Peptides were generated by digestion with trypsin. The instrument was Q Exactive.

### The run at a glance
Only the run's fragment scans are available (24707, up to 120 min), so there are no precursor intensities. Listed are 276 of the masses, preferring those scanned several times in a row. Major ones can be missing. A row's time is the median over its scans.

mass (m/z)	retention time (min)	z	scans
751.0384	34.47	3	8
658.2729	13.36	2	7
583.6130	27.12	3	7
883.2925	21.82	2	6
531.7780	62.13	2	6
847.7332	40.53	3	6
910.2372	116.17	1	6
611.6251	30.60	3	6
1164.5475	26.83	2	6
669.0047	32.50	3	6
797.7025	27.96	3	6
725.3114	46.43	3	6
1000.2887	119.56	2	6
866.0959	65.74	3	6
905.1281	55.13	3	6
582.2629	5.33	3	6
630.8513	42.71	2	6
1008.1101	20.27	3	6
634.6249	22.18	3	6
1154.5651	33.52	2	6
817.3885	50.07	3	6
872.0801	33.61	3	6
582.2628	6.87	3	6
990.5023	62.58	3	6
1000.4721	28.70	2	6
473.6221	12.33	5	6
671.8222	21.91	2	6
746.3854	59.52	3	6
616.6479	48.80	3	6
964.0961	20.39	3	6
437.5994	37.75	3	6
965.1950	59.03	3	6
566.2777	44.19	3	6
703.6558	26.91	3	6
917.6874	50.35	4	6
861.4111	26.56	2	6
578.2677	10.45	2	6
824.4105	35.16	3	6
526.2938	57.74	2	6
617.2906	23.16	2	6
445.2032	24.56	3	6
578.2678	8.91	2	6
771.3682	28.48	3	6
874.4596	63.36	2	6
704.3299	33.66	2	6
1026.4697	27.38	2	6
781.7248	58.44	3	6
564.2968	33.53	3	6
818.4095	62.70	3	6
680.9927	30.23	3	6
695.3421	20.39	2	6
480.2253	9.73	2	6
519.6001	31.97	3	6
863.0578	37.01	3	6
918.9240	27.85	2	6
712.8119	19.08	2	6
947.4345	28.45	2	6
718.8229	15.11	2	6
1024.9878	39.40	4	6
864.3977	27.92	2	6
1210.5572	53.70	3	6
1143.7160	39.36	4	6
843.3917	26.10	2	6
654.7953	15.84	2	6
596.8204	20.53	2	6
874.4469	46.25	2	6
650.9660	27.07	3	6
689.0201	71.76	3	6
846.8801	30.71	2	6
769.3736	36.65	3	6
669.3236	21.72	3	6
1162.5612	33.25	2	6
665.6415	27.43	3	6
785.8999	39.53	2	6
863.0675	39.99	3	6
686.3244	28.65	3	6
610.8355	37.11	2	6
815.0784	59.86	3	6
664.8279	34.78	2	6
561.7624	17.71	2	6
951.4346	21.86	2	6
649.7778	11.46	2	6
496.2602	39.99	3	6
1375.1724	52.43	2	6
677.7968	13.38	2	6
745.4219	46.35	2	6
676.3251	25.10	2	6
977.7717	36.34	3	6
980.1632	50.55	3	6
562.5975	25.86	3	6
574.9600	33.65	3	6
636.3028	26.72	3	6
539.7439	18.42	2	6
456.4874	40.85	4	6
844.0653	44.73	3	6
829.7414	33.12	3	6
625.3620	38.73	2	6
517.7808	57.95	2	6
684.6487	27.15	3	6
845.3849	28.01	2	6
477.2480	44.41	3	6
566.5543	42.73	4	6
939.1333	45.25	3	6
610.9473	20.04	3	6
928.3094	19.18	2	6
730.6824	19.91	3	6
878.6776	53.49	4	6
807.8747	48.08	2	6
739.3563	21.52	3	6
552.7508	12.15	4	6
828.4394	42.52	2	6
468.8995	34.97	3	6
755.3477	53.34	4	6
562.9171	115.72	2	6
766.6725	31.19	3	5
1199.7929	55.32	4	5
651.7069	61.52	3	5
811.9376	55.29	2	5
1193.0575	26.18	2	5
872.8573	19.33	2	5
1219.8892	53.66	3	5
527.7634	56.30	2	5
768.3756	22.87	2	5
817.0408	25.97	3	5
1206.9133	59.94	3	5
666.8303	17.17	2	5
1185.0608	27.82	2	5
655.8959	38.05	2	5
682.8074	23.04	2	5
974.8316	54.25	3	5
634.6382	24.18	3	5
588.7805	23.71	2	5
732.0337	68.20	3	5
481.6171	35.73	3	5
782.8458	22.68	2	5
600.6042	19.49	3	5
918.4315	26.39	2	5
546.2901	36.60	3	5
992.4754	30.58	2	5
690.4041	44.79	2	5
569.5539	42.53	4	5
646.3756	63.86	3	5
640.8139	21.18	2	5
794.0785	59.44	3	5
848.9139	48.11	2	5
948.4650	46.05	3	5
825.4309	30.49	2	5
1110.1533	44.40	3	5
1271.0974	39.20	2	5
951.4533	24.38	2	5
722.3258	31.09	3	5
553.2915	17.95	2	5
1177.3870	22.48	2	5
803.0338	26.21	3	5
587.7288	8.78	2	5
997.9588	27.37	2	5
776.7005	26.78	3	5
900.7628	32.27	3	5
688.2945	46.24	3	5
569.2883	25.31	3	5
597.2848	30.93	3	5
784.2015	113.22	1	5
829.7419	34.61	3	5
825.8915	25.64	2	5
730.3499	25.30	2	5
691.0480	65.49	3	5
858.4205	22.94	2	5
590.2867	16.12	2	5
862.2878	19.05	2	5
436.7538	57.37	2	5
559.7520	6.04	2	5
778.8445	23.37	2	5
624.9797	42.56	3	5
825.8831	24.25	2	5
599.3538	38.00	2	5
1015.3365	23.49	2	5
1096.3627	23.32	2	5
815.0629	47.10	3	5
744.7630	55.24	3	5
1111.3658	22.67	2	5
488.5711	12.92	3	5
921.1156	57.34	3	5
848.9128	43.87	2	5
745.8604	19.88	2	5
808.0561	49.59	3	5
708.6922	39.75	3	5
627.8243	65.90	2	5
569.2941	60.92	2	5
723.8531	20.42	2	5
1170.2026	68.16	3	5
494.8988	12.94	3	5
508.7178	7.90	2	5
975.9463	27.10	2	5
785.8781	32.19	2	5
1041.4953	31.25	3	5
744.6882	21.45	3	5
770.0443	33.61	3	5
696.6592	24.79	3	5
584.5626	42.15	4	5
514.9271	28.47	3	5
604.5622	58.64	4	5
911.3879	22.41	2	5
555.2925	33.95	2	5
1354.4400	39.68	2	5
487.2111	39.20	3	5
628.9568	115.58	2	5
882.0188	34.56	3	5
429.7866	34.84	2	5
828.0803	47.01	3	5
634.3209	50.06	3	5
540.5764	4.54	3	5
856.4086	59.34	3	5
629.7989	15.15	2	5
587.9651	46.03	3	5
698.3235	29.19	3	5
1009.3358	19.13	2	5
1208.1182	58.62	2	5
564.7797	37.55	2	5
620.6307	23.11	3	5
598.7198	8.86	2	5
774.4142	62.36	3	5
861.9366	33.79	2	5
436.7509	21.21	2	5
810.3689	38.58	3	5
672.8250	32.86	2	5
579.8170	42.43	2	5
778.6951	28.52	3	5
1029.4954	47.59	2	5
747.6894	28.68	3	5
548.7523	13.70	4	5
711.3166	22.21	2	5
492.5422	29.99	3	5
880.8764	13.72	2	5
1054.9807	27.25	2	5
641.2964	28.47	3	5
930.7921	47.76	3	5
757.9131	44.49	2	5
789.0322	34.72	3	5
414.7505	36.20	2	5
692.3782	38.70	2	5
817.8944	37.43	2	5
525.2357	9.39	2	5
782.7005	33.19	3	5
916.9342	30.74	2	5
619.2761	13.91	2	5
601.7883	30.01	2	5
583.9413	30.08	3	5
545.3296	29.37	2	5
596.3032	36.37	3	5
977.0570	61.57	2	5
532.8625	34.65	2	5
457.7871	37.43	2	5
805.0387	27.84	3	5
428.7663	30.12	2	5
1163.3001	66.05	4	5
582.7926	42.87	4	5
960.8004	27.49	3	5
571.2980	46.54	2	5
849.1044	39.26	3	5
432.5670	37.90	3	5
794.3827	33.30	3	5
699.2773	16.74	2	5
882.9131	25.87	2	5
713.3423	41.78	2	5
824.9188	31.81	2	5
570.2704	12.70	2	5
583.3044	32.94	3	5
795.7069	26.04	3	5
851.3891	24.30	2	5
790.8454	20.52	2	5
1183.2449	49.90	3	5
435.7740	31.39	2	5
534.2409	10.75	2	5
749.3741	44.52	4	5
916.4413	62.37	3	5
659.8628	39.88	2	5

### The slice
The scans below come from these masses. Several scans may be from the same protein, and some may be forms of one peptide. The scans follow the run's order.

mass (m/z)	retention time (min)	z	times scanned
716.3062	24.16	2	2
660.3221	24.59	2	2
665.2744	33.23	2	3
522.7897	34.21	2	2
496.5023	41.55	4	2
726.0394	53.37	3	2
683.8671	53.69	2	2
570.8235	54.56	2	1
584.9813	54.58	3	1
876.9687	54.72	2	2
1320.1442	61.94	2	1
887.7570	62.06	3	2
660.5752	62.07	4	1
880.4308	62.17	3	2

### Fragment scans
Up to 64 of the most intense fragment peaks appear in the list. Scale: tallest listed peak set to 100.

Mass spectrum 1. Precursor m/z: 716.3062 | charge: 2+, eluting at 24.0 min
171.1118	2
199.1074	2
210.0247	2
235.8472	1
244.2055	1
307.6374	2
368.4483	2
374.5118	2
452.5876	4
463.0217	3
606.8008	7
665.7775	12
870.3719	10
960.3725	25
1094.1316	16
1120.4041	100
Potential peptides:
#1 TPIC[Carbamidomethyl]TTC[Carbamidomethyl]C[Carbamidomethyl]AGYK, 0.90
What each peak is:
960.3725	y(8)
1120.4041	y(9)
665.7775	y(11)(2+)
199.1074	b(2)
171.1118	a(2)

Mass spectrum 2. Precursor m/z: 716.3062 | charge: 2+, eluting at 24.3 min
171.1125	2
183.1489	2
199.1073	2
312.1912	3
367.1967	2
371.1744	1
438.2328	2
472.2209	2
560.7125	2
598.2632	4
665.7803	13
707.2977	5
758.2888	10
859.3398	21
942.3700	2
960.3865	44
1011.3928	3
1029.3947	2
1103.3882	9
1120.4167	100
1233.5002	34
The same precursor as scan 1 and at about the same time. The peaks in common include that scan's b(2), y(8), y(9) and y(11)(2+).
Potential peptides:
#1 TPIC[Carbamidomethyl]TTC[Carbamidomethyl]C[Carbamidomethyl]AGYK, 0.99
What each peak is:
367.1967	y(3)
438.2328	y(4)
598.2632	y(5)
758.2888	y(6)
859.3398	y(7)
960.3865	y(8)
1120.4167	y(9)
560.7125	y(9)(2+)
1233.5002	y(10)
665.7803	y(11)(2+)
199.1073	b(2)
312.1912	b(3)
472.2209	b(4)
942.3700	y(8)-18
1103.3882	y(9)-17
171.1125	a(2)
707.2977	precursor-18(2+)
371.1744	internal PIC[Carbamidomethyl]

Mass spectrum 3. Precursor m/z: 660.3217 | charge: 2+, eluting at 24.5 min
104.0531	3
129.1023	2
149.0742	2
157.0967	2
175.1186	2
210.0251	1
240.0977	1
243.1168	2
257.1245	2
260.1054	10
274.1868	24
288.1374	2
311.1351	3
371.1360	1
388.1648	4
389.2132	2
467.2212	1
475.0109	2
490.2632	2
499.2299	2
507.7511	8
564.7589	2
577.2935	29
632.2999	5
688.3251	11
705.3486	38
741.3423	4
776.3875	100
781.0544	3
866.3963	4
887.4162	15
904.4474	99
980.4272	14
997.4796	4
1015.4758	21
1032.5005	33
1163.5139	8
Potential peptides:
#1 GVMQQAQSTDVR, 0.99
What each peak is:
175.1186	y(1)
274.1868	y(2)
389.2132	y(3)
490.2632	y(4)
577.2935	y(5)
705.3486	y(6)
776.3875	y(7)
904.4474	y(8)
1032.5005	y(9)
157.0967	b(2)
288.1374	b(3)
688.3251	y(6)-17
887.4162	y(8)-17
1015.4758	y(9)-17
507.7511	y(9)-18(2+)
129.1023	a(2)
257.1245	internal QQ
260.1054	internal MQ
388.1648	internal MQQ
104.0531	immonium M

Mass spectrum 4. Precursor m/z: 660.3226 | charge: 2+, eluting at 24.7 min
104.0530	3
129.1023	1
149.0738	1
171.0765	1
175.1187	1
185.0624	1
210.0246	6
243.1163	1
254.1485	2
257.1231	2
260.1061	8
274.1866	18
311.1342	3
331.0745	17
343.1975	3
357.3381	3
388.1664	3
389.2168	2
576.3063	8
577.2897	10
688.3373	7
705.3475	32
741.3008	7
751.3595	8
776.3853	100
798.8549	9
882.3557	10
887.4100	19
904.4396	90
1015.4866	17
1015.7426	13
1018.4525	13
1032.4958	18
Same precursor as scan 3 and at about the same time. Shared peaks include scan 3's y(1), y(2), y(3), y(5), y(6), y(7), y(8) and y(9).
Potential peptides:
#1 GVMQQAQSTDVR, 0.99
What each peak is:
175.1187	y(1)
274.1866	y(2)
389.2168	y(3)
577.2897	y(5)
705.3475	y(6)
776.3853	y(7)
904.4396	y(8)
1032.4958	y(9)
887.4100	y(8)-17
1015.4866	y(9)-17
129.1023	a(2)
257.1231	internal QQ
260.1061	internal MQ
104.0530	immonium M

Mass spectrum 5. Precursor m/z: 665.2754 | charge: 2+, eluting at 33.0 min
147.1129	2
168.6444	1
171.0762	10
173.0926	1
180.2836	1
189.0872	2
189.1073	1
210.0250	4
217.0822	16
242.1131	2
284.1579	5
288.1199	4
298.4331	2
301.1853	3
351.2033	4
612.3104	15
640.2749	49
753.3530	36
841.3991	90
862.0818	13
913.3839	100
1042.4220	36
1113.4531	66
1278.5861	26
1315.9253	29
Potential peptides:
#1 TDAEC[Carbamidomethyl]LC[Carbamidomethyl]EGFK, 0.99
What each peak is:
147.1129	y(1)
351.2033	y(3)
640.2749	y(5)
753.3530	y(6)
913.3839	y(7)
1042.4220	y(8)
1113.4531	y(9)
217.0822	b(2)
288.1199	b(3)
189.0872	a(2)

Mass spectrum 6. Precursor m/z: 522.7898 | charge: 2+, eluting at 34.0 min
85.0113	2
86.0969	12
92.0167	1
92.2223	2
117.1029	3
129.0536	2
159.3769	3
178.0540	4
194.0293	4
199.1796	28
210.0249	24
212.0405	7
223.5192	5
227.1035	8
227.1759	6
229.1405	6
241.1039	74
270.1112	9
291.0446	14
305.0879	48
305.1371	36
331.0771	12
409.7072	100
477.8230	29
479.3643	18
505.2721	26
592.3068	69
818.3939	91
Potential peptides:
#1 ILPESPNFK, 0.85
#2 another sequence or form, 0.15
What each peak is:
505.2721	y(4)
592.3068	y(5)
818.3939	y(7)
409.7072	y(7)(2+)
227.1759	b(2)
199.1796	a(2)
227.1035	internal PE
86.0969	immonium L/I

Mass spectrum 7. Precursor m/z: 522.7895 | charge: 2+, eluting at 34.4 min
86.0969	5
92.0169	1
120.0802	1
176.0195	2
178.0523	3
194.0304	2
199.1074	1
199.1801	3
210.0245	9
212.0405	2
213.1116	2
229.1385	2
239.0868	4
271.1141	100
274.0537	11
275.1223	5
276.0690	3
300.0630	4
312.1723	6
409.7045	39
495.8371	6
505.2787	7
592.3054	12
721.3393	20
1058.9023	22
Same precursor as scan 6 and at about the same time. Recurring here: scan 6's y(4), y(5) and y(7)(2+).
Potential peptides:
#1 ILPESPNFK, 0.98
What each peak is:
505.2787	y(4)
592.3054	y(5)
721.3393	y(6)
409.7045	y(7)(2+)
199.1801	a(2)
86.0969	immonium L/I
120.0802	immonium F

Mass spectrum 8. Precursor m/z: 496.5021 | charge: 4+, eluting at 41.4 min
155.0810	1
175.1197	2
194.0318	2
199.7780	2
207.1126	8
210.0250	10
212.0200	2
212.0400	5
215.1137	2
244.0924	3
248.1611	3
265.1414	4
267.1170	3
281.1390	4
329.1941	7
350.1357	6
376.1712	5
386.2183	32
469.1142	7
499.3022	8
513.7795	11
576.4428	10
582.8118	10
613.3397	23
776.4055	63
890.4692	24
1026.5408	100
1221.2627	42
Potential peptides:
#1 AGASFDVATHHIYNLGPGR, 0.90
What each peak is:
175.1197	y(1)
329.1941	y(3)
386.2183	y(4)
499.3022	y(5)
613.3397	y(6)
776.4055	y(7)
1026.5408	y(9)
513.7795	y(9)(2+)
215.1137	y(2)-17
155.0810	internal GP
350.1357	internal SFD
376.1712	internal THH

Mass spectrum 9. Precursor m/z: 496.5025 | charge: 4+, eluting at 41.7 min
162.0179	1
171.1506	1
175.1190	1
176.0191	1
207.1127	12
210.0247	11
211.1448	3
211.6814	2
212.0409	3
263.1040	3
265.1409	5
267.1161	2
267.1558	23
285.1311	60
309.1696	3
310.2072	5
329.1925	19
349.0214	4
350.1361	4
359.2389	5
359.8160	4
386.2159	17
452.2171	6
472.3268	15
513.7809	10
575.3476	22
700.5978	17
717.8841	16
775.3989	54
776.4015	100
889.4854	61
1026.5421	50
Same precursor as scan 8 and at about the same time. Shared peaks include scan 8's y(1), y(3), y(4), y(7), y(9) and y(9)(2+).
Potential peptides:
#1 AGASFDVATHHIYNLGPGR, 0.90
What each peak is:
175.1190	y(1)
329.1925	y(3)
386.2159	y(4)
776.4015	y(7)
889.4854	y(8)
1026.5421	y(9)
513.7809	y(9)(2+)
717.8841	y(13)(2+)
775.3989	y(14)(2+)
263.1040	internal FD
350.1361	internal SFD

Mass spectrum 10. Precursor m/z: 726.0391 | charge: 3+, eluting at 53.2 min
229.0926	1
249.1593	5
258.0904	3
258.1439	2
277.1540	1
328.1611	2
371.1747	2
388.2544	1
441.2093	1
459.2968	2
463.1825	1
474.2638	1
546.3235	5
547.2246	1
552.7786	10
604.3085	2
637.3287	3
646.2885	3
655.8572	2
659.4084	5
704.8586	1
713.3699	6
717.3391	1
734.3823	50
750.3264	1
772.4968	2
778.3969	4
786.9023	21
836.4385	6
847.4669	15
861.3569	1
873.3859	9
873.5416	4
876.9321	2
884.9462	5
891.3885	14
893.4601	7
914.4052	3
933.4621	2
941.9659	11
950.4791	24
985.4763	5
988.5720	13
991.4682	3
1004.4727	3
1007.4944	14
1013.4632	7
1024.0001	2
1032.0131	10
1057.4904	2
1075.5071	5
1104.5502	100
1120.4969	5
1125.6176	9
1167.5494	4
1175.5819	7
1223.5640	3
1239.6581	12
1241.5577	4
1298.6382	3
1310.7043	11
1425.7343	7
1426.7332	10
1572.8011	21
Potential peptides:
#1 IYNNVFDANHDTLLSALQK, 0.99
What each peak is:
388.2544	y(3)
459.2968	y(4)
546.3235	y(5)
659.4084	y(6)
772.4968	y(7)
873.5416	y(8)
988.5720	y(9)
1125.6176	y(10)
1239.6581	y(11)
1310.7043	y(12)
655.8572	y(12)(2+)
1425.7343	y(13)
713.3699	y(13)(2+)
1572.8011	y(14)
786.9023	y(14)(2+)
836.4385	y(15)(2+)
893.4601	y(16)(2+)
950.4791	y(17)(2+)
1032.0131	y(18)(2+)
277.1540	b(2)
604.3085	b(5)
258.1439	y(2)-17
704.8586	y(13)-17(2+)
778.3969	y(14)-17(2+)
884.9462	y(16)-17(2+)
941.9659	y(17)-17(2+)
249.1593	a(2)
328.1611	internal NNV
1426.7332	y(13) isotope

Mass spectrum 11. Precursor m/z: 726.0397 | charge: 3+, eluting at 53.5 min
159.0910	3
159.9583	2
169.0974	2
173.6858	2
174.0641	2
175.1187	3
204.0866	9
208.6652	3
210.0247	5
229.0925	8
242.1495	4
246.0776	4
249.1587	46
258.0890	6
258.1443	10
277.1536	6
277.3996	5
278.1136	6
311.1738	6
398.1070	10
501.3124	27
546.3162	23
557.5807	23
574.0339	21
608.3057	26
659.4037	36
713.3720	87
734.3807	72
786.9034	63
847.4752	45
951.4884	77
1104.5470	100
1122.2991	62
Same precursor as scan 10 and at about the same time. Shared peaks include scan 10's b(2), y(5), y(6), y(13)(2+) and y(14)(2+).
Potential peptides:
#1 IYNNVFDANHDTLLSALQK, 0.90
What each peak is:
546.3162	y(5)
659.4037	y(6)
713.3720	y(13)(2+)
786.9034	y(14)(2+)
277.1536	b(2)
951.4884	b(17)(2+)
258.1443	y(2)-17
249.1587	a(2)
229.0925	internal NN
242.1495	internal LQ
278.1136	internal YN

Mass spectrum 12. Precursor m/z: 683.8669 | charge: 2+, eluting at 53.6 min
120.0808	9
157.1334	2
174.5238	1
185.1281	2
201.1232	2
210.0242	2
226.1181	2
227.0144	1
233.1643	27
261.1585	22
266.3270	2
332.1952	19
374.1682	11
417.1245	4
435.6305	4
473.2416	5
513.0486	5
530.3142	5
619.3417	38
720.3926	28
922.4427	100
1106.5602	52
Potential peptides:
#1 FLALSDTPFEVK, 0.90
What each peak is:
619.3417	y(5)
720.3926	y(6)
922.4427	y(8)
1106.5602	y(10)
261.1585	b(2)
332.1952	b(3)
233.1643	a(2)
157.1334	internal LA-28
185.1281	internal LA
201.1232	internal LS
374.1682	internal PFE
120.0808	immonium F

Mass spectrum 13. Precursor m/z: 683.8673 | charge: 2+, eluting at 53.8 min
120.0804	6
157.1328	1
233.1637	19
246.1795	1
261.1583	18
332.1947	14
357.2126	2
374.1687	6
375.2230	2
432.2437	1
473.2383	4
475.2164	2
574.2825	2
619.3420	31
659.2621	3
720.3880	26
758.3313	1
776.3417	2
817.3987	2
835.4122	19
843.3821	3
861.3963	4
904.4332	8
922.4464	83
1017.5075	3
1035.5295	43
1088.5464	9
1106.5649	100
The same precursor as scan 12 and at about the same time. Shared peaks include scan 12's b(2), b(3), y(5), y(6), y(8) and y(10).
Potential peptides:
#1 FLALSDTPFEVK, 0.99
What each peak is:
246.1795	y(2)
375.2230	y(3)
619.3420	y(5)
720.3880	y(6)
835.4122	y(7)
922.4464	y(8)
1035.5295	y(9)
1106.5649	y(10)
261.1583	b(2)
332.1947	b(3)
357.2126	y(3)-18
817.3987	y(7)-18
904.4332	y(8)-18
1088.5464	y(10)-18
233.1637	a(2)
374.1687	internal PFE
473.2383	internal PFEV
475.2164	internal TPFE
120.0804	immonium F

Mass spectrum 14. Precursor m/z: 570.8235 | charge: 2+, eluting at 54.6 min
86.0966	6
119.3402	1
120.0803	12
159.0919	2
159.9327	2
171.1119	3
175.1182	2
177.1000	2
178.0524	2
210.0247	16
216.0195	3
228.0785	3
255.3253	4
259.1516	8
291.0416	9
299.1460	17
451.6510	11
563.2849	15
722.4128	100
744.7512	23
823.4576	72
Potential peptides:
#1 LGFTSSILFR, 0.90
What each peak is:
175.1182	y(1)
722.4128	y(6)
823.4576	y(7)
171.1119	b(2)
86.0966	immonium L/I
120.0803	immonium F

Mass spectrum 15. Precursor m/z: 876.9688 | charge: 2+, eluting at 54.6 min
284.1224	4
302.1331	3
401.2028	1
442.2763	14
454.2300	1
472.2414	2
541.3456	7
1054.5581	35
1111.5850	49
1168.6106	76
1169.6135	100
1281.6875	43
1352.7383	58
Potential peptides:
#1 DSVVALGGPTWEVPLGR, 0.99
What each peak is:
442.2763	y(4)
541.3456	y(5)
1054.5581	y(9)
1111.5850	y(10)
1168.6106	y(11)
1281.6875	y(12)
1352.7383	y(13)
302.1331	b(3)
401.2028	b(4)
472.2414	b(5)
284.1224	b(3)-18
454.2300	b(5)-18
1169.6135	y(11) isotope

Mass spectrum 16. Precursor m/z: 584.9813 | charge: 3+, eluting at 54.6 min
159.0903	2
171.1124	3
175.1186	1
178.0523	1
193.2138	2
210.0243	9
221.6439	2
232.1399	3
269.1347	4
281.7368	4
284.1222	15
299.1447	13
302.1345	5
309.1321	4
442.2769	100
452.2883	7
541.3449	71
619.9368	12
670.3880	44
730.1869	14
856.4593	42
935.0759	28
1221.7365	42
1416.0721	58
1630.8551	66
The same neutral mass as scan 15, in a different charge state and at about the same time. Shared peaks include that scan's b(3), y(4) and y(5).
Potential peptides:
#1 DSVVALGGPTWEVPLGR, 0.90
What each peak is:
175.1186	y(1)
232.1399	y(2)
442.2769	y(4)
221.6439	y(4)(2+)
541.3449	y(5)
670.3880	y(6)
856.4593	y(7)
302.1345	b(3)
284.1222	b(3)-18
171.1124	internal VA
159.0903	immonium W

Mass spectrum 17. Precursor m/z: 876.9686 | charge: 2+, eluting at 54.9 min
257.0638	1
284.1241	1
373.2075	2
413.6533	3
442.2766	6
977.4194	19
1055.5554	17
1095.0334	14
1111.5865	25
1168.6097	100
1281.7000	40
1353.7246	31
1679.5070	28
Same precursor as scan 15 and at about the same time. Recurring here: that scan's y(4), y(10), y(11) and y(12).
Potential peptides:
#1 DSVVALGGPTWEVPLGR, 0.90
What each peak is:
442.2766	y(4)
1111.5865	y(10)
1168.6097	y(11)
1281.7000	y(12)
284.1241	b(3)-18

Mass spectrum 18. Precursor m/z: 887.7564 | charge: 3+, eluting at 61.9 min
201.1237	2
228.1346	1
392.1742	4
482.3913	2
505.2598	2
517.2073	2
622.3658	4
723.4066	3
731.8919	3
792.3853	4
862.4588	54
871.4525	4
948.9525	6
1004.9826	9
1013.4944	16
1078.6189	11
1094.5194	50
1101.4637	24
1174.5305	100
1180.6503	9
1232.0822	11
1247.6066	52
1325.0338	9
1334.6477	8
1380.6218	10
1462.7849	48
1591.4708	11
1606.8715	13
Potential peptides:
#1 SLIC[Carbamidomethyl]YQAQDLLSPC[Carbamidomethyl]QPFLLGC[Carbamidomethyl]R with a sodium ion in place of a proton (+21.982 Da) (unlocalised), 0.40
#2 another sequence or form, 0.60
What each peak is:
392.1742	y(3)
505.2598	y(4)
862.4588	y(7)
1247.6066	y(10)
1334.6477	y(11)
948.9525	y(16)(2+)
1094.5194	y(18)(2+)
1174.5305	y(19)(2+)
201.1237	b(2)
1101.4637	b(9)

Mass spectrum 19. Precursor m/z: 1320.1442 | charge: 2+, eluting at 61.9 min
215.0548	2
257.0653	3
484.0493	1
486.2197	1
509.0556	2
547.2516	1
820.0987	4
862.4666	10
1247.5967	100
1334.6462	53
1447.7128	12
Potential peptides:
#1 SLIC[Carbamidomethyl]YQAQDLLSPC[Carbamidomethyl]QPFLLGC[Carbamidomethyl]R, 0.60
#2 another sequence or form, 0.40
What each peak is:
862.4666	y(7)
1247.5967	y(10)
1334.6462	y(11)
1447.7128	y(12)

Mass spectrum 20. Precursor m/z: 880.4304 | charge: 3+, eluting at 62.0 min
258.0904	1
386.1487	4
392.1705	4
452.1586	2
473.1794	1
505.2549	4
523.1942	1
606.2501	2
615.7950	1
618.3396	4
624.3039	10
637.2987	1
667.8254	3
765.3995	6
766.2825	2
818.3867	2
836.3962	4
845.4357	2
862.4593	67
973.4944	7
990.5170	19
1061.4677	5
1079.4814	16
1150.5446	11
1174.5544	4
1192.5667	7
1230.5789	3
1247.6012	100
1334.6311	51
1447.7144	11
Potential peptides:
#1 SLIC[Carbamidomethyl]YQAQDLLSPC[Carbamidomethyl]QPFLLGC[Carbamidomethyl]R, 0.99
What each peak is:
392.1705	y(3)
505.2549	y(4)
618.3396	y(5)
765.3995	y(6)
862.4593	y(7)
990.5170	y(8)
1150.5446	y(9)
1247.6012	y(10)
624.3039	y(10)(2+)
1334.6311	y(11)
667.8254	y(11)(2+)
1447.7144	y(12)
637.2987	b(5)
836.3962	b(7)
1079.4814	b(9)
1192.5667	b(10)
845.4357	y(7)-17
973.4944	y(8)-17
1230.5789	y(10)-17
615.7950	y(10)-17(2+)
818.3867	b(7)-18
1061.4677	b(9)-18
1174.5544	b(10)-18
258.0904	internal PC[Carbamidomethyl]
386.1487	internal PC[Carbamidomethyl]Q
452.1586	internal C[Carbamidomethyl]YQ
473.1794	internal SPC[Carbamidomethyl]Q
523.1942	internal C[Carbamidomethyl]YQA

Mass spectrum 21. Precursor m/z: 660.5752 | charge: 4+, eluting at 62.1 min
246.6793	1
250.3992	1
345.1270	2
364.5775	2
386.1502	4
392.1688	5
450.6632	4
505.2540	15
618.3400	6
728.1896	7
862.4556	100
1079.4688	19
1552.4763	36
The same neutral mass as scan 20, at another charge and at about the same time. Recurring here: scan 20's b(9), y(3), y(4), y(5) and y(7).
Potential peptides:
#1 SLIC[Carbamidomethyl]YQAQDLLSPC[Carbamidomethyl]QPFLLGC[Carbamidomethyl]R, 0.60
#2 another sequence or form, 0.40
What each peak is:
392.1688	y(3)
505.2540	y(4)
618.3400	y(5)
862.4556	y(7)
1079.4688	b(9)
386.1502	internal PC[Carbamidomethyl]Q

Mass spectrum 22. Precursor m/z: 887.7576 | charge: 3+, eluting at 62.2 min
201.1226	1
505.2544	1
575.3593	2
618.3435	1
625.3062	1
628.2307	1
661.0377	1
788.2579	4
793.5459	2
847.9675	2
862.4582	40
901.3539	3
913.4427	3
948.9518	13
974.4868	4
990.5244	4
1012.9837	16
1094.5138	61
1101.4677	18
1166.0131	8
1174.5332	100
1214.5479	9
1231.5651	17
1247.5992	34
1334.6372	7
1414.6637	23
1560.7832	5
Against scan 20, the neutral mass is about 21.98 Da heavier. Shared peaks include scan 20's y(4), y(5), y(7), y(8), y(10) and y(11). Shifted by that mass: scan 20's b(9) to 1101.4677, b(10) to 1214.5479.
Potential peptides:
#1 SLIC[Carbamidomethyl]YQAQDLLSPC[Carbamidomethyl]QPFLLGC[Carbamidomethyl]R + a sodium ion in place of a proton (+21.982 Da) (site open), 0.90
What each peak is:
505.2544	y(4)
618.3435	y(5)
862.4582	y(7)
990.5244	y(8)
1247.5992	y(10)
1334.6372	y(11)
1560.7832	y(13)
913.4427	y(15)(2+)
948.9518	y(16)(2+)
1012.9837	y(17)(2+)
1094.5138	y(18)(2+)
1174.5332	y(19)(2+)
201.1226	b(2)
1101.4677	b(9)
1214.5479	b(10)
1414.6637	b(12)
1166.0131	y(19)-17(2+)

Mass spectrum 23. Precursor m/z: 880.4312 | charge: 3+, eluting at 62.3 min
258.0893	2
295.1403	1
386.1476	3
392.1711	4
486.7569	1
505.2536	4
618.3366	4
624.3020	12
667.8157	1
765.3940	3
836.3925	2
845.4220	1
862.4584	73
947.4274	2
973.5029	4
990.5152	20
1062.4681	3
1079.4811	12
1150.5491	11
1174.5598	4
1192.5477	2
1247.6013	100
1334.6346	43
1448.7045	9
The same precursor as scan 20 and at about the same time. Recurring here: scan 20's y(6), y(7), y(8), y(9), y(10), y(10)(2+), y(11) and y(11)(2+).
Potential peptides:
#1 SLIC[Carbamidomethyl]YQAQDLLSPC[Carbamidomethyl]QPFLLGC[Carbamidomethyl]R, 0.99
What each peak is:
392.1711	y(3)
505.2536	y(4)
618.3366	y(5)
765.3940	y(6)
862.4584	y(7)
990.5152	y(8)
1150.5491	y(9)
1247.6013	y(10)
624.3020	y(10)(2+)
1334.6346	y(11)
667.8157	y(11)(2+)
836.3925	b(7)
1079.4811	b(9)
1192.5477	b(10)
845.4220	y(7)-17
973.5029	y(8)-17
947.4274	b(8)-17
1062.4681	b(9)-17
1174.5598	b(10)-18
258.0893	internal PC[Carbamidomethyl]
386.1476	internal PC[Carbamidomethyl]Q

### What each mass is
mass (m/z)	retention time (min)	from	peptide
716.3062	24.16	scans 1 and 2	TPIC[Carbamidomethyl]TTC[Carbamidomethyl]C[Carbamidomethyl]AGYK
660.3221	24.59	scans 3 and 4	GVMQQAQSTDVR
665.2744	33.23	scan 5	TDAEC[Carbamidomethyl]LC[Carbamidomethyl]EGFK
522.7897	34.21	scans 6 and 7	ILPESPNFK
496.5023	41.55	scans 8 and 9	AGASFDVATHHIYNLGPGR
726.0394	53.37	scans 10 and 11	IYNNVFDANHDTLLSALQK
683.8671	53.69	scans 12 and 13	FLALSDTPFEVK
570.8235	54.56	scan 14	LGFTSSILFR
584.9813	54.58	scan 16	DSVVALGGPTWEVPLGR
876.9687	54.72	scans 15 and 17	DSVVALGGPTWEVPLGR
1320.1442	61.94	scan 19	SLIC[Carbamidomethyl]YQAQDLLSPC[Carbamidomethyl]QPFLLGC[Carbamidomethyl]R (uncertain)
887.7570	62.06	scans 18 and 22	SLIC[Carbamidomethyl]YQAQDLLSPC[Carbamidomethyl]QPFLLGC[Carbamidomethyl]R, carrying a sodium ion in place of a proton (+21.982 Da) at an undetermined site
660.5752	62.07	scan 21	SLIC[Carbamidomethyl]YQAQDLLSPC[Carbamidomethyl]QPFLLGC[Carbamidomethyl]R (uncertain)
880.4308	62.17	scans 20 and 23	SLIC[Carbamidomethyl]YQAQDLLSPC[Carbamidomethyl]QPFLLGC[Carbamidomethyl]R